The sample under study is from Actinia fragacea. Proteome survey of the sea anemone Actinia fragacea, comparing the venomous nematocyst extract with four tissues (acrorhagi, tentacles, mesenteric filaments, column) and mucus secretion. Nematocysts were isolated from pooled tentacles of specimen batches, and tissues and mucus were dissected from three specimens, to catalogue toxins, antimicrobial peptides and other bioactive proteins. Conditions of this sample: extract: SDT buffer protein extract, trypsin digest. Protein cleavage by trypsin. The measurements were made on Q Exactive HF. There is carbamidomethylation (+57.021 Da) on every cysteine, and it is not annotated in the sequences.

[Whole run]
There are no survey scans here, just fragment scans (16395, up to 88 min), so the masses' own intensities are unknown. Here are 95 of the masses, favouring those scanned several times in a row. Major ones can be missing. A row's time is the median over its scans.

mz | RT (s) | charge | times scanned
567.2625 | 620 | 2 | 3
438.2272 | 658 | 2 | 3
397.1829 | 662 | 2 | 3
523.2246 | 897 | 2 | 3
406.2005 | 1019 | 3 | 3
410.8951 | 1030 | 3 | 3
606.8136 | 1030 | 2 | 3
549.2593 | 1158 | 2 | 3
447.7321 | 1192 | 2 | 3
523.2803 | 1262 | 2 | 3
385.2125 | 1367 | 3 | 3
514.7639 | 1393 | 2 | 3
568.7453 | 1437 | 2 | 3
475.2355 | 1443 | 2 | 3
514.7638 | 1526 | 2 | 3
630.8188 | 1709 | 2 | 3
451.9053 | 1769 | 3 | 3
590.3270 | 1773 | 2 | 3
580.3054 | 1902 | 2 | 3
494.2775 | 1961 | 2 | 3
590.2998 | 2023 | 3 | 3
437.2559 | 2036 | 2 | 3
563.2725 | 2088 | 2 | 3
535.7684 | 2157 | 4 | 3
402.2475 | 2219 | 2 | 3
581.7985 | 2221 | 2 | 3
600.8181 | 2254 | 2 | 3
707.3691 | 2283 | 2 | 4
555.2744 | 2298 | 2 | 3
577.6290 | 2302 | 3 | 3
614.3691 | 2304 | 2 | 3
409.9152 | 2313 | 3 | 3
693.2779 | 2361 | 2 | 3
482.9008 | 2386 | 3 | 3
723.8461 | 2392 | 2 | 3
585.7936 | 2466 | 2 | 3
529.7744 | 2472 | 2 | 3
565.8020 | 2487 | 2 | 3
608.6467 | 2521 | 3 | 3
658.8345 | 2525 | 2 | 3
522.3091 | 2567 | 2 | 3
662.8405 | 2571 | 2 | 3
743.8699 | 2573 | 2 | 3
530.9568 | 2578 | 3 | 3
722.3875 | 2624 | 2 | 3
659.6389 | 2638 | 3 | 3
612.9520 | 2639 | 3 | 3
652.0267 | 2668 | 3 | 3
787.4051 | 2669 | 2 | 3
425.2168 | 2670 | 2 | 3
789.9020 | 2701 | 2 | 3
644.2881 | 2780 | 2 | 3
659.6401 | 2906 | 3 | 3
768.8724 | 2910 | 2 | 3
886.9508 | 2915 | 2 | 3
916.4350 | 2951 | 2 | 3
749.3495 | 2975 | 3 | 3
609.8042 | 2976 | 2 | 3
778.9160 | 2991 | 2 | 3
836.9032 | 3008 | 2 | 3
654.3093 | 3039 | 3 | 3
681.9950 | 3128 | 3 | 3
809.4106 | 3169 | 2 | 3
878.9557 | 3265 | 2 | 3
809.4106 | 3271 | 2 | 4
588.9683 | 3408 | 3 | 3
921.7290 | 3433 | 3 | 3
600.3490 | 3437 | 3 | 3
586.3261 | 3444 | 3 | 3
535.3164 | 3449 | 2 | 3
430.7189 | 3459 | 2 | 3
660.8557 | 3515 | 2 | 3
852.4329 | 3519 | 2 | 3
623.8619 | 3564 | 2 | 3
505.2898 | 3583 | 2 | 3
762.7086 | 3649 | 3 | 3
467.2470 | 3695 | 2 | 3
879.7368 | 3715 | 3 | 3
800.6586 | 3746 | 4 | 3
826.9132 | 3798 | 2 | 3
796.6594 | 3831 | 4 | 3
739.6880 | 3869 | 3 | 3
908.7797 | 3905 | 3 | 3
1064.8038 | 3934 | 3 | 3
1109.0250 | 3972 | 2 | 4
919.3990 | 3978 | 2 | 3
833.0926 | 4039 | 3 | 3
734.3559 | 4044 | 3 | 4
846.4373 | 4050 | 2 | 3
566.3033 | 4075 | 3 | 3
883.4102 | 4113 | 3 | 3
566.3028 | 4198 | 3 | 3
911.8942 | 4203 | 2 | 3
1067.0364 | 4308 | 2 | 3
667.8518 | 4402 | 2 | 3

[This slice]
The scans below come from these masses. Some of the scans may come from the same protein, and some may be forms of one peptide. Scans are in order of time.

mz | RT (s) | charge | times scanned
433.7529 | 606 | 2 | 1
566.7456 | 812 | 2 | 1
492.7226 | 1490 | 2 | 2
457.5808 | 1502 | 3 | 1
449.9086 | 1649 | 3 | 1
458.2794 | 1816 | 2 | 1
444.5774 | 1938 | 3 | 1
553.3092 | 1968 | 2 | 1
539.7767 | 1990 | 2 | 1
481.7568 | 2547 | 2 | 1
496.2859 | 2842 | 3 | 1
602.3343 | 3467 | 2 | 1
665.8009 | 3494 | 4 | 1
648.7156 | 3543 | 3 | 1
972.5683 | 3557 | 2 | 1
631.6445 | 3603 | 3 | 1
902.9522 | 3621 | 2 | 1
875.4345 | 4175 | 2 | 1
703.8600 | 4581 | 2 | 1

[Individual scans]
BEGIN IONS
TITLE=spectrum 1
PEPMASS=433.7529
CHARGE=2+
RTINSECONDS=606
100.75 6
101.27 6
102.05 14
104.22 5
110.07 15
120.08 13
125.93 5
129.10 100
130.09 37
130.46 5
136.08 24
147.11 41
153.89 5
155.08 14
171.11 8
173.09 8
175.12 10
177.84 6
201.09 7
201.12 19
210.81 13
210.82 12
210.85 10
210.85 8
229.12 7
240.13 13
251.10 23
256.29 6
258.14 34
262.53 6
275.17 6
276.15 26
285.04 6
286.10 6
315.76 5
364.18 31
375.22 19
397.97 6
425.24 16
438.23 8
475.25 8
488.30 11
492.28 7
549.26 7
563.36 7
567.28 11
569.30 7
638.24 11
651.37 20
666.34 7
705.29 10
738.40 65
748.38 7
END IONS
Sequence: KSYLVEK (very high)
Source protein: Uncharacterized protein LOC116295133 (LOC116295133, A0A6P8I1G1, Actinia tenebrosa)
Fragment assignments: 147.11 = y1, 276.15 = y2, 375.22 = y3, 488.30 = y4, 651.37 = y5, 738.40 = y6, 492.28 = b4, 129.10 = y1-H2O, 130.09 = y1-NH3, 258.14 = y2-H2O, 475.25 = b4-NH3, 425.24 = precursor-NH3^2+, 364.18 = int SYL, 102.05 = E immonium, 136.08 = Y immonium

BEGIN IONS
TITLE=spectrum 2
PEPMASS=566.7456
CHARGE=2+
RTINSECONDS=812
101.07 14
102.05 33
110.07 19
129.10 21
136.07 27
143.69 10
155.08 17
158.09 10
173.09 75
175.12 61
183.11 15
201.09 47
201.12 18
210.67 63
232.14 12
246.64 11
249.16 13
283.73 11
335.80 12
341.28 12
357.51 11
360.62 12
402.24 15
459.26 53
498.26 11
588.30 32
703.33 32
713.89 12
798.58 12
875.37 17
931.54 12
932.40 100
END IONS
Sequence: AEGGDDEGGLGR (very high)
Source protein: Catenin alpha-2-like (LOC116299831, A0A6P8IB19, Actinia tenebrosa)
Fragment assignments: 175.12 = y1, 232.14 = y2, 402.24 = y4, 459.26 = y5, 588.30 = y6, 703.33 = y7, 875.37 = y9, 932.40 = y10, 201.09 = b2, 158.09 = y1-NH3, 173.09 = a2, 102.05 = E immonium

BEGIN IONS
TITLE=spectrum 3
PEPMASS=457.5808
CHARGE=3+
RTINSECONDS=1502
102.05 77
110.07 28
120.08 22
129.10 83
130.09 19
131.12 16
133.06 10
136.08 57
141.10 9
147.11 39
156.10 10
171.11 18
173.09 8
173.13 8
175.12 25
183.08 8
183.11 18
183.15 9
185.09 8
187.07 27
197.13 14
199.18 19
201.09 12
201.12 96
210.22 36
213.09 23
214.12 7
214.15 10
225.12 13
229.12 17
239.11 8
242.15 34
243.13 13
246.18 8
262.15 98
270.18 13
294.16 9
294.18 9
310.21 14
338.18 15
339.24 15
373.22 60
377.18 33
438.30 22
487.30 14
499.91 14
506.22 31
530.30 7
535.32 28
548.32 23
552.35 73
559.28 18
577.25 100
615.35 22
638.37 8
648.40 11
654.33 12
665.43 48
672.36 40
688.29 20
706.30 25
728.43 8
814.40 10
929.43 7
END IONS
Sequence: KPLVNLEAEDSR (very high)
Source protein: Catenin alpha-2-like (LOC116299831, A0A6P8IB19, Actinia tenebrosa)
Fragment assignments: 175.12 = y1, 262.15 = y2, 377.18 = y3, 506.22 = y4, 577.25 = y5, 706.30 = y6, 339.24 = b3, 438.30 = b4, 552.35 = b5, 665.43 = b6, 688.29 = y6-H2O, 535.32 = b5-NH3, 648.40 = b6-NH3, 310.21 = int PLV, 102.05 = E immonium

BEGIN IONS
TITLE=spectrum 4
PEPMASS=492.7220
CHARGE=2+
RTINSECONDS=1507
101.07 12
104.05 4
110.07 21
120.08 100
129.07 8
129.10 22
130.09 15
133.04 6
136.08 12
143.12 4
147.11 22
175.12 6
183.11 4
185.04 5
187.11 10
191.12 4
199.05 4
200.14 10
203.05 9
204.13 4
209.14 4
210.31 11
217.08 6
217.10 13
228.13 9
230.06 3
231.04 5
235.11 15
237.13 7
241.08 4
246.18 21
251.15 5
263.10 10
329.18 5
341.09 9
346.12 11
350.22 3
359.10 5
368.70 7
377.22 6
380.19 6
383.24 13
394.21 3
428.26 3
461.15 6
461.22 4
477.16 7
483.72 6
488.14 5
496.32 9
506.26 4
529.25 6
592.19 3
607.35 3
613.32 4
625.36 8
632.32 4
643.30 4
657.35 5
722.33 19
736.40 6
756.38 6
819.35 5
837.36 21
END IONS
Sequence: FDSEEMVK (very high)
Source protein: Branched-chain-amino-acid aminotransferase (LOC116306378, A0A6P8J2J0, Actinia tenebrosa)
Fragment assignments: 147.11 = y1, 246.18 = y2, 377.22 = y3, 506.26 = y4, 722.33 = y6, 837.36 = y7, 263.10 = b2, 129.10 = y1-H2O, 130.09 = y1-NH3, 819.35 = y7-H2O, 235.11 = a2, 483.72 = precursor-H2O^2+, 217.08 = int SE, 346.12 = int SEE, 461.15 = int DSEE, 477.16 = int SEEM, 104.05 = M immonium, 120.08 = F immonium

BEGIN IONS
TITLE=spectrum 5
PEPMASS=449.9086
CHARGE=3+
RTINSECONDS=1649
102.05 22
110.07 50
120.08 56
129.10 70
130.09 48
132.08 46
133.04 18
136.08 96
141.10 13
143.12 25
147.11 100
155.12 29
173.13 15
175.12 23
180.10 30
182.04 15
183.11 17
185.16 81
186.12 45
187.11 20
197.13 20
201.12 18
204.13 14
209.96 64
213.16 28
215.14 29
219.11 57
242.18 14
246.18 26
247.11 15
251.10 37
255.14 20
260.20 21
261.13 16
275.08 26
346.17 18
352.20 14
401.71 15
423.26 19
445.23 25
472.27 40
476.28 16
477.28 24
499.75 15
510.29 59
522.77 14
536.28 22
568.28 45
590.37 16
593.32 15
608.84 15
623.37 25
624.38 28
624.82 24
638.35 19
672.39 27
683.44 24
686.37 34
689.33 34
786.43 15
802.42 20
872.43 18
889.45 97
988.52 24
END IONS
Sequence: VLM[+15.9949]VSICRPEK (very high)
Source protein: Uncharacterized protein LOC116295133 (LOC116295133, A0A6P8I1G1, Actinia tenebrosa)
Fragment assignments: 147.11 = y1, 187.11 = y3^2+, 689.33 = y5, 802.42 = y6, 401.71 = y6^2+, 889.45 = y7, 445.23 = y7^2+, 988.52 = y8, 568.28 = y9^2+, 624.82 = y10^2+, 213.16 = b2, 129.10 = y1-H2O, 130.09 = y1-NH3, 872.43 = y7-NH3, 536.28 = y9-CH4SO^2+, 185.16 = a2, 102.05 = E immonium, 133.04 = C(cam) immonium

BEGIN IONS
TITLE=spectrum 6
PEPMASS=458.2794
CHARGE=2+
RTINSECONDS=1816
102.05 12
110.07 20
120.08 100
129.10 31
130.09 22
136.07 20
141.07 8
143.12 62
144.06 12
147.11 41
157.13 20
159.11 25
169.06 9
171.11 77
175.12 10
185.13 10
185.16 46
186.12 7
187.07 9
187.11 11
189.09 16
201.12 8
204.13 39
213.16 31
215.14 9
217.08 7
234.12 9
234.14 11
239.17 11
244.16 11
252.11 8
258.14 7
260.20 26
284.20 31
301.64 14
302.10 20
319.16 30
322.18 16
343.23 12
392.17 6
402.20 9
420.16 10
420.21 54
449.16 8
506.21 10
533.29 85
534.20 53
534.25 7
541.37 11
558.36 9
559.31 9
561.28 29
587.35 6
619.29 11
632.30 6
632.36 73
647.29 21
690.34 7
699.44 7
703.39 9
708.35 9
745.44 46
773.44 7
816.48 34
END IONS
Sequence: VAIVLTDGK (very high)
Source protein: Uncharacterized protein LOC116289639 (LOC116289639, A0A6P8HA47, Actinia tenebrosa)
Fragment assignments: 147.11 = y1, 204.13 = y2, 319.16 = y3, 420.21 = y4, 533.29 = y5, 632.36 = y6, 745.44 = y7, 816.48 = y8, 171.11 = b2, 284.20 = b3, 129.10 = y1-H2O, 130.09 = y1-NH3, 186.12 = y2-H2O, 187.11 = y2-NH3, 402.20 = y4-H2O, 258.14 = y5-H2O^2+, 143.12 = a2, 157.13 = int AI-CO, 185.13 = int AI, 185.16 = int IV-CO, 189.09 = int TD-CO, 213.16 = int IV, 215.14 = int LT, 217.08 = int TD

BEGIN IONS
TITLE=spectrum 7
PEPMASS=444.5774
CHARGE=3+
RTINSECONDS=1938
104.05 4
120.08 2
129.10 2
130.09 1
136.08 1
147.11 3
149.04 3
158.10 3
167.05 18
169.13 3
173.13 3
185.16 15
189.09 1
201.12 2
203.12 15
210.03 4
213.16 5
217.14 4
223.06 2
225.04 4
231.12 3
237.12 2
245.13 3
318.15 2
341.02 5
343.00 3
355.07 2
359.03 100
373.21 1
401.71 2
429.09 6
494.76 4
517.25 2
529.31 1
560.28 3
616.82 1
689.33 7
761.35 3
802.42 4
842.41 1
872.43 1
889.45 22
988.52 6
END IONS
Relative to scan 5, the neutral mass is about 15.99 Da lighter. The peaks in common include scan 5's b2, y1, y5, y6, y6^2+, y7 and y8. Moved by the same mass, divided by the ion's charge: that scan's y9^2+ to 560.28, y10^2+ to 616.82.
Sequence: VLMVSICRPEK (very high)
Source protein: Uncharacterized protein LOC116295133 (LOC116295133, A0A6P8I1G1, Actinia tenebrosa)
Fragment assignments: 147.11 = y1, 373.21 = y3, 529.31 = y4, 689.33 = y5, 802.42 = y6, 401.71 = y6^2+, 889.45 = y7, 988.52 = y8, 494.76 = y8^2+, 560.28 = y9^2+, 616.82 = y10^2+, 213.16 = b2, 129.10 = y1-H2O, 130.09 = y1-NH3, 872.43 = y7-NH3, 185.16 = a2, 318.15 = int MVS, 517.25 = int SICR, 104.05 = M immonium

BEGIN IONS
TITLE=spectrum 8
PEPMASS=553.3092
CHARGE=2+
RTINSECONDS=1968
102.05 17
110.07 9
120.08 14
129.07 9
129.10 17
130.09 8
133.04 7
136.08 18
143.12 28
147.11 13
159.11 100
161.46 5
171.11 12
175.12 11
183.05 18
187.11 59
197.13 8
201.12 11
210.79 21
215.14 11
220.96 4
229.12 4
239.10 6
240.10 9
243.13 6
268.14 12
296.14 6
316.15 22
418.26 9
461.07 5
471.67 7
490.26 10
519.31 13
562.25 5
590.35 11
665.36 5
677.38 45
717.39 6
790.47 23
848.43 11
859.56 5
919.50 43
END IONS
Sequence: SVEISATSLAK (very high)
Source protein: Catenin alpha-2-like (LOC116299831, A0A6P8IB19, Actinia tenebrosa)
Fragment assignments: 147.11 = y1, 418.26 = y4, 519.31 = y5, 590.35 = y6, 677.38 = y7, 790.47 = y8, 919.50 = y9, 187.11 = b2, 316.15 = b3, 129.10 = y1-H2O, 130.09 = y1-NH3, 201.12 = y2-NH3, 159.11 = a2, 215.14 = int EI-CO, 229.12 = int VE, 243.13 = int EI, 102.05 = E immonium

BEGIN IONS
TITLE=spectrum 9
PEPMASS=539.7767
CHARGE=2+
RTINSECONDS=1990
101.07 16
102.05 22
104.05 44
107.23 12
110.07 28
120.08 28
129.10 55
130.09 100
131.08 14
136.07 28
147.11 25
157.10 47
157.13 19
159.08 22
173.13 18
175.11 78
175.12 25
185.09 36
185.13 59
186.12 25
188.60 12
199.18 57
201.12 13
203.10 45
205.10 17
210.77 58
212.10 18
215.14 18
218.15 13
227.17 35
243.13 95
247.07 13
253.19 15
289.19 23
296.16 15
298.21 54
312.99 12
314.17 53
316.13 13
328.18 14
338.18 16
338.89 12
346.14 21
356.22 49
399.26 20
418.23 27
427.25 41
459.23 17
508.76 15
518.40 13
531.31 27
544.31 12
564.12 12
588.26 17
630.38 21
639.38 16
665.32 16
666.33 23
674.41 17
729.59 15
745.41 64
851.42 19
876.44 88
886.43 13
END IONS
Sequence: TTMDVIEAAK (very high)
Source protein: Catenin alpha-2-like (LOC116299831, A0A6P8IB19, Actinia tenebrosa)
Fragment assignments: 147.11 = y1, 218.15 = y2, 289.19 = y3, 418.23 = y4, 531.31 = y5, 630.38 = y6, 745.41 = y7, 876.44 = y8, 203.10 = b2, 129.10 = y1-H2O, 130.09 = y1-NH3, 201.12 = y2-NH3, 185.09 = b2-H2O, 316.13 = b3-H2O, 175.11 = a2, 296.16 = int IEA-H2O, 314.17 = int IEA, 328.18 = int DVI, 346.14 = int MDV, 459.23 = int MDVI, 102.05 = E immonium, 104.05 = M immonium

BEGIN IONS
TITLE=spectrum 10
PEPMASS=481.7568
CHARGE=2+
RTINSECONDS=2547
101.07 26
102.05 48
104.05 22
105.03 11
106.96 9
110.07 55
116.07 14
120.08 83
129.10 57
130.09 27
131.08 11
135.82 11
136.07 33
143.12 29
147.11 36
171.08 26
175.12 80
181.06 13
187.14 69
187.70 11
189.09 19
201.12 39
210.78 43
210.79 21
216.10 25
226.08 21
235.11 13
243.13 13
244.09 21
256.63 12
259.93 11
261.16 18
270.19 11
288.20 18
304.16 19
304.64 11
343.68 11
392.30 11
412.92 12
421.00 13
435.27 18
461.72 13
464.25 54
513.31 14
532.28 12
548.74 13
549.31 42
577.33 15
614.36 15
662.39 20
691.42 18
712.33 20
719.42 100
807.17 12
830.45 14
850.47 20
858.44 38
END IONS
Sequence: NEGLNFLR (very high)
Source protein: Charged multivesicular body protein 1a-like (LOC116292483, A0A6P8HGY5, Actinia tenebrosa)
Fragment assignments: 175.12 = y1, 288.20 = y2, 435.27 = y3, 549.31 = y4, 662.39 = y5, 719.42 = y6, 244.09 = b2, 270.19 = y2-H2O, 532.28 = y4-NH3, 830.45 = y7-H2O, 226.08 = b2-H2O, 216.10 = a2, 102.05 = E immonium, 120.08 = F immonium

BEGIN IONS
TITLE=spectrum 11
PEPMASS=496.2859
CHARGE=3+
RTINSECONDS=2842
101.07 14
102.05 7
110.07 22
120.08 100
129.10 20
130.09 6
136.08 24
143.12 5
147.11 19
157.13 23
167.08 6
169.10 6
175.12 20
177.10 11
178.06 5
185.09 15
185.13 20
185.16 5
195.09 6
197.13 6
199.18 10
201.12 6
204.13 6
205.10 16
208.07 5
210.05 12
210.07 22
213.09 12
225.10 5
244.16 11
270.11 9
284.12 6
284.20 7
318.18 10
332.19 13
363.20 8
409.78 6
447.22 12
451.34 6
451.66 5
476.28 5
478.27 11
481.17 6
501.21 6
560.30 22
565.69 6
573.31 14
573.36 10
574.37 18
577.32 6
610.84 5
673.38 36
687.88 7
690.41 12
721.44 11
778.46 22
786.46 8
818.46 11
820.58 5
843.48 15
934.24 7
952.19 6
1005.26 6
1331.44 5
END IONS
Sequence: IALFSHQLTITSR (very high)
Source protein: Catenin alpha-2-like (LOC116299831, A0A6P8IB19, Actinia tenebrosa)
Fragment assignments: 175.12 = y1, 363.20 = y3, 476.28 = y4, 577.32 = y5, 690.41 = y6, 818.46 = y7, 478.27 = y8^2+, 185.13 = b2, 560.30 = y5-NH3, 673.38 = y6-NH3, 157.13 = a2, 101.07 = Q immonium, 110.07 = H immonium, 120.08 = F immonium

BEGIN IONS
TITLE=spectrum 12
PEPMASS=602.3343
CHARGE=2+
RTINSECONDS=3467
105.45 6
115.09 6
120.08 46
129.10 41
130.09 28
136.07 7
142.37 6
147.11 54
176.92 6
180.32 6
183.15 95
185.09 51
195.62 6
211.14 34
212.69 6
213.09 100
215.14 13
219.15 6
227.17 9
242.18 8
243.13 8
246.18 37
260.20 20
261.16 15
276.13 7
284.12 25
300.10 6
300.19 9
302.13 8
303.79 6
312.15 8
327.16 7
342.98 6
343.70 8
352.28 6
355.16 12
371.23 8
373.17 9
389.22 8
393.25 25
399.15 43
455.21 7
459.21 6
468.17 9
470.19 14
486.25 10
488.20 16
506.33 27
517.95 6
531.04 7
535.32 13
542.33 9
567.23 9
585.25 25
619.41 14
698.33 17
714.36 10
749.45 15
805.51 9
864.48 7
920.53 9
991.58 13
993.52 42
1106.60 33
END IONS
Sequence: PIEDTLFQLK (very high)
Source protein: Charged multivesicular body protein 1a-like (LOC116292483, A0A6P8HGY5, Actinia tenebrosa)
Fragment assignments: 147.11 = y1, 260.20 = y2, 535.32 = y4, 749.45 = y6, 864.48 = y7, 993.52 = y8, 1106.60 = y9, 211.14 = b2, 455.21 = b4, 129.10 = y1-H2O, 130.09 = y1-NH3, 242.18 = y2-H2O, 371.23 = y3-NH3, 183.15 = a2, 389.22 = int LFQ, 459.21 = int IEDT, 120.08 = F immonium

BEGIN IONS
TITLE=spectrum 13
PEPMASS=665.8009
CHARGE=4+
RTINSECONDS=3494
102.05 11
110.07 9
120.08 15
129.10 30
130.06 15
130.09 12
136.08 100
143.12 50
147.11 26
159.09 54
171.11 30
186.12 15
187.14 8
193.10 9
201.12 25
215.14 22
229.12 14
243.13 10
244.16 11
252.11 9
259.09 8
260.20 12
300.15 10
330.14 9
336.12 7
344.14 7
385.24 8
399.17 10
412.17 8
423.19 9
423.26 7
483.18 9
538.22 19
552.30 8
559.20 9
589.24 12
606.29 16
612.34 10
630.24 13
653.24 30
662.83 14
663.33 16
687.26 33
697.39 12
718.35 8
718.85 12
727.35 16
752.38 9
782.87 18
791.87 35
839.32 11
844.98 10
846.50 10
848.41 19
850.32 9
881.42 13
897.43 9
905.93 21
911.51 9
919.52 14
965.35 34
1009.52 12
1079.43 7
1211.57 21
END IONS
Sequence: GGHFCAGYDLEELSDKEAEEYLK (very high)
Source protein: Uncharacterized protein LOC116295133 (LOC116295133, A0A6P8I1G1, Actinia tenebrosa)
Fragment assignments: 147.11 = y1, 260.20 = y2, 423.26 = y3, 552.30 = y4, 752.38 = y6, 881.42 = y7, 1009.52 = y8, 1211.57 = y10, 606.29 = y10^2+, 662.83 = y11^2+, 727.35 = y12^2+, 791.87 = y13^2+, 848.41 = y14^2+, 905.93 = y15^2+, 252.11 = b3, 399.17 = b4, 559.20 = b5, 630.24 = b6, 687.26 = b7, 344.14 = b7^2+, 850.32 = b8, 965.35 = b9, 483.18 = b9^2+, 129.10 = y1-H2O, 130.09 = y1-NH3, 663.33 = y5-H2O, 718.35 = y12-H2O^2+, 782.87 = y13-H2O^2+, 201.12 = int LS, 215.14 = int LE-CO, 229.12 = int DL, 243.13 = int LE, 259.09 = int EE, 336.12 = int GYD, 102.05 = E immonium, 110.07 = H immonium, 120.08 = F immonium, 136.08 = Y immonium, 718.85 = y12-H2O^2+ iso1

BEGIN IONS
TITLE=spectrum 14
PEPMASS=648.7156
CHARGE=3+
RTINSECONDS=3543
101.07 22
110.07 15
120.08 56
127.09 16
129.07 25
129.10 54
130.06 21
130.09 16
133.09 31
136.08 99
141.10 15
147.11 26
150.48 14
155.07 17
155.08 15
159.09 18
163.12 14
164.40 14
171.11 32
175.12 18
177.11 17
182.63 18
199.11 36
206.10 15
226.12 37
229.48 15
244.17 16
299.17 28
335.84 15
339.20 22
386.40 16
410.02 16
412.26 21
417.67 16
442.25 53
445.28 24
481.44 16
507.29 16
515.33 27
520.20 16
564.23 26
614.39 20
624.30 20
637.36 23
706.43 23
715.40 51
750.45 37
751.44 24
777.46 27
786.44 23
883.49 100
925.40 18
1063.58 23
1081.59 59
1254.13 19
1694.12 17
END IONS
Sequence: GPAIVAQIIPTPAAQAGQIK (very high)
Source protein: Catenin alpha-2-like (LOC116299831, A0A6P8IB19, Actinia tenebrosa)
Fragment assignments: 147.11 = y1, 445.28 = y4, 715.40 = y7, 786.44 = y8, 883.49 = y9, 442.25 = y9^2+, 1081.59 = y11, 155.08 = b2, 226.12 = b3, 339.20 = b4, 637.36 = b7, 750.45 = b8, 129.10 = y1-H2O, 130.09 = y1-NH3, 1063.58 = y11-H2O, 127.09 = a2, 299.17 = int VAQ, 412.26 = int IVAQ, 101.07 = Q immonium

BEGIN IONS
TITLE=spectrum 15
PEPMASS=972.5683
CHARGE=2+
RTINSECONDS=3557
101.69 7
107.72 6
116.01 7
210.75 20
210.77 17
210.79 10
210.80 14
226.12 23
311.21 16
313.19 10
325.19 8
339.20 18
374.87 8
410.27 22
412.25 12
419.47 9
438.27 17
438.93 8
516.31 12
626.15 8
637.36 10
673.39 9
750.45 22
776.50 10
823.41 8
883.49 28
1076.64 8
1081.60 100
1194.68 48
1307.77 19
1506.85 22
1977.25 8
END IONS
Same neutral mass as scan 14, in a different charge state and at about the same time. Recurring here: that scan's b3, b4, b7, b8, y9 and y11.
Sequence: GPAIVAQIIPTPAAQAGQIK (high)
Source protein: Catenin alpha-2-like (LOC116299831, A0A6P8IB19, Actinia tenebrosa)
Fragment assignments: 516.31 = y5, 883.49 = y9, 1081.60 = y11, 1194.68 = y12, 1307.77 = y13, 1506.85 = y15, 226.12 = b3, 339.20 = b4, 438.27 = b5, 637.36 = b7, 750.45 = b8, 311.21 = a4, 410.27 = a5, 313.19 = int AQI, 412.25 = int IVAQ

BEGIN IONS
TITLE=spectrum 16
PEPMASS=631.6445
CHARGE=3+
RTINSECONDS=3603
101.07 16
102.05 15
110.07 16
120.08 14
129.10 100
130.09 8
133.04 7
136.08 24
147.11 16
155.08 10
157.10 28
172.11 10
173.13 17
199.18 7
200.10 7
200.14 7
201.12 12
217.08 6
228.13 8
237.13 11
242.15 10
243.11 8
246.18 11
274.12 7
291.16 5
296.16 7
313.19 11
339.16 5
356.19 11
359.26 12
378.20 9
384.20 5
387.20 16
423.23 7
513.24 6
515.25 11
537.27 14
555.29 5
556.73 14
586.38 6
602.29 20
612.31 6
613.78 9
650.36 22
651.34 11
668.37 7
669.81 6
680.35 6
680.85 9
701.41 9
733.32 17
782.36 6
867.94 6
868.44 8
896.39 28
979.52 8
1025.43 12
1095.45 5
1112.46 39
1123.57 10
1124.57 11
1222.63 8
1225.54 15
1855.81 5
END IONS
Sequence: QALQNLLSEYMSHSSGK (very high)
Source protein: Catenin alpha-2-like (LOC116299831, A0A6P8IB19, Actinia tenebrosa)
Fragment assignments: 147.11 = y1, 291.16 = y3, 378.20 = y4, 515.25 = y5, 602.29 = y6, 733.32 = y7, 896.39 = y8, 1025.43 = y9, 1112.46 = y10, 556.73 = y10^2+, 1225.54 = y11, 669.81 = y12^2+, 200.10 = b2, 313.19 = b3, 555.29 = b5, 668.37 = b6, 129.10 = y1-H2O, 130.09 = y1-NH3, 782.36 = y14-NH3^2+, 296.16 = b3-NH3, 423.23 = b4-H2O, 537.27 = b5-H2O, 650.36 = b6-H2O, 651.34 = b6-NH3, 979.52 = b9-H2O, 101.07 = a1, 172.11 = a2, 173.13 = int LS-CO, 200.14 = int NL-CO, 201.12 = int LS, 217.08 = int SE, 228.13 = int NL, 242.15 = int LQ, 243.11 = int QN, 356.19 = int LQN, 102.05 = E immonium, 110.07 = H immonium, 136.08 = Y immonium

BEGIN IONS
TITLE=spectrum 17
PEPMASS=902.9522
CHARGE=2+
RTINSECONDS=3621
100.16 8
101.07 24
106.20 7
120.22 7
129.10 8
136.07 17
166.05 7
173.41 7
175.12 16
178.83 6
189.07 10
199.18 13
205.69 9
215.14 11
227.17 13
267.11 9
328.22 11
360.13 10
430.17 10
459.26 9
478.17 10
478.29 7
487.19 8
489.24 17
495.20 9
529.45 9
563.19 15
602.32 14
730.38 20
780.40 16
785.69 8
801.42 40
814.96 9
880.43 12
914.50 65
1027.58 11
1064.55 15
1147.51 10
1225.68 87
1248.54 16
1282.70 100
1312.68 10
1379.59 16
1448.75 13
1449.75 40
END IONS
Sequence: MGGNYGPTILAQLNAER (very high)
Source protein: Branched-chain-amino-acid aminotransferase (LOC116306378, A0A6P8J2J0, Actinia tenebrosa)
Fragment assignments: 175.12 = y1, 489.24 = y4, 602.32 = y5, 730.38 = y6, 801.42 = y7, 914.50 = y8, 1027.58 = y9, 1225.68 = y11, 1282.70 = y12, 780.40 = y14^2+, 189.07 = b2, 360.13 = b4, 563.19 = b6-NH3, 199.18 = int IL-CO, 215.14 = int TI, 227.17 = int IL, 328.22 = int TIL, 101.07 = Q immonium, 136.07 = Y immonium

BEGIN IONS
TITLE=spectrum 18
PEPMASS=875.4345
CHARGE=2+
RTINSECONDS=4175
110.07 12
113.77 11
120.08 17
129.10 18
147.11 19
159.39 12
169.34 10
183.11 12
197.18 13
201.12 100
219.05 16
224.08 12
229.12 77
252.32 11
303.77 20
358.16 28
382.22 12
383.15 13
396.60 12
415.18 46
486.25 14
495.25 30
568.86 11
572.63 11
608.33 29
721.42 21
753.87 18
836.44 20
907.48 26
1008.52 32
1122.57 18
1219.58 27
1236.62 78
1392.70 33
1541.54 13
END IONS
Sequence: DLEGVNNTADLLNSFK (very high)
Source protein: Catenin alpha-2-like (LOC116299831, A0A6P8IB19, Actinia tenebrosa)
Fragment assignments: 147.11 = y1, 495.25 = y4, 608.33 = y5, 721.42 = y6, 836.44 = y7, 907.48 = y8, 1008.52 = y9, 1122.57 = y10, 1236.62 = y11, 1392.70 = y13, 229.12 = b2, 358.16 = b3, 415.18 = b4, 129.10 = y1-H2O, 1219.58 = y11-NH3, 201.12 = a2, 120.08 = F immonium

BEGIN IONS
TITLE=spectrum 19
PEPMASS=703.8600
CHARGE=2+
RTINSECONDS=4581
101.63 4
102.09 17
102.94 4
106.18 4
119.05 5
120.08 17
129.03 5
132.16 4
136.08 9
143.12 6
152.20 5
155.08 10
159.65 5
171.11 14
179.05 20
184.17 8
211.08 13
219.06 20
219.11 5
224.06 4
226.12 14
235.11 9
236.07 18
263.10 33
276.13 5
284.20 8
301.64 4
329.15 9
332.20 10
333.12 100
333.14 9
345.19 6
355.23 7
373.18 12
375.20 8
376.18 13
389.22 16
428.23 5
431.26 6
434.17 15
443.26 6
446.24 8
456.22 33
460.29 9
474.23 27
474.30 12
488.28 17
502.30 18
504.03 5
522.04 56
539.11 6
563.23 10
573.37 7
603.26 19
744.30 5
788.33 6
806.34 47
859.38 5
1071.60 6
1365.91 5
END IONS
Sequence: GILFAVPGAFTPGC (very high)
Source protein: Peroxiredoxin-5 (LOC116306146, A0A6P8J1R1, Actinia tenebrosa)
Fragment assignments: 179.05 = y1, 236.07 = y2, 333.12 = y3, 434.17 = y4, 806.34 = y8, 171.11 = b2, 284.20 = b3, 431.26 = b4, 502.30 = b5, 563.23 = y5-H2O, 788.33 = y8-H2O, 143.12 = a2, 474.30 = a5, 226.12 = int PGA, 276.13 = int GAF, 332.20 = int LFA, 373.18 = int PGAF, 474.23 = int PGAFT, 120.08 = F immonium

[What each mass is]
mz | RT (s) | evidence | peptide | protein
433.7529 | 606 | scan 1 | KSYLVEK | Uncharacterized protein LOC116295133 (A0A6P8I1G1)
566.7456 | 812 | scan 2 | AEGGDDEGGLGR | Catenin alpha-2-like (A0A6P8IB19)
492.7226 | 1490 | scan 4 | FDSEEMVK | Branched-chain-amino-acid aminotransferase (A0A6P8J2J0)
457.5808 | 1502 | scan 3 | KPLVNLEAEDSR | Catenin alpha-2-like (A0A6P8IB19)
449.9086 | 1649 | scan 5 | VLM[+15.9949]VSICRPEK | Uncharacterized protein LOC116295133 (A0A6P8I1G1)
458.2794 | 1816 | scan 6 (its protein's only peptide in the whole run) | VAIVLTDGK | Uncharacterized protein LOC116289639 (A0A6P8HA47) (rests on one peptide)
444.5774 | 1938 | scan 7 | VLMVSICRPEK | Uncharacterized protein LOC116295133 (A0A6P8I1G1)
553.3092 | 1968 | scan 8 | SVEISATSLAK | Catenin alpha-2-like (A0A6P8IB19)
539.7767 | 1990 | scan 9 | TTMDVIEAAK | Catenin alpha-2-like (A0A6P8IB19)
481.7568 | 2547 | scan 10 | NEGLNFLR | Charged multivesicular body protein 1a-like (A0A6P8HGY5)
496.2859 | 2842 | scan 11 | IALFSHQLTITSR | Catenin alpha-2-like (A0A6P8IB19)
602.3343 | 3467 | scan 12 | PIEDTLFQLK | Charged multivesicular body protein 1a-like (A0A6P8HGY5)
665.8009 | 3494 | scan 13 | GGHFCAGYDLEELSDKEAEEYLK | Uncharacterized protein LOC116295133 (A0A6P8I1G1)
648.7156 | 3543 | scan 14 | GPAIVAQIIPTPAAQAGQIK | Catenin alpha-2-like (A0A6P8IB19)
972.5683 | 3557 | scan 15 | GPAIVAQIIPTPAAQAGQIK | Catenin alpha-2-like (A0A6P8IB19)
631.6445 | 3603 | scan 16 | QALQNLLSEYMSHSSGK | Catenin alpha-2-like (A0A6P8IB19)
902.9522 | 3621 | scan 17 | MGGNYGPTILAQLNAER | Branched-chain-amino-acid aminotransferase (A0A6P8J2J0)
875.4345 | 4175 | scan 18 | DLEGVNNTADLLNSFK | Catenin alpha-2-like (A0A6P8IB19)
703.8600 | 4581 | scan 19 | GILFAVPGAFTPGC | Peroxiredoxin-5 (A0A6P8J1R1)

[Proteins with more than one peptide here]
- Scans 1, 5, 7 and 13: 3 peptides of Uncharacterized protein LOC116295133 (LOC116295133, A0A6P8I1G1, Actinia tenebrosa). These scans cover residues 26-32, 38-48 and 82-104 of its 294 residues.
- Scans 2, 3, 8, 9, 11, 14, 15, 16 and 18: 8 peptides of Catenin alpha-2-like (LOC116299831, A0A6P8IB19, Actinia tenebrosa). These scans cover residues 169-184, 346-362, 597-607, 686-697, 818-837, 1102-1111, 1147-1159 and 1227-1238 of its 1272 residues.
- Scans 4 and 17: 2 peptides of Branched-chain-amino-acid aminotransferase (LOC116306378, A0A6P8J2J0, Actinia tenebrosa). These scans cover residues 35-42 and 126-142 of its 232 residues.
- Scans 10 and 12: 2 peptides of Charged multivesicular body protein 1a-like (LOC116292483, A0A6P8HGY5, Actinia tenebrosa). These scans cover residues 2-11 and 59-66 of its 201 residues.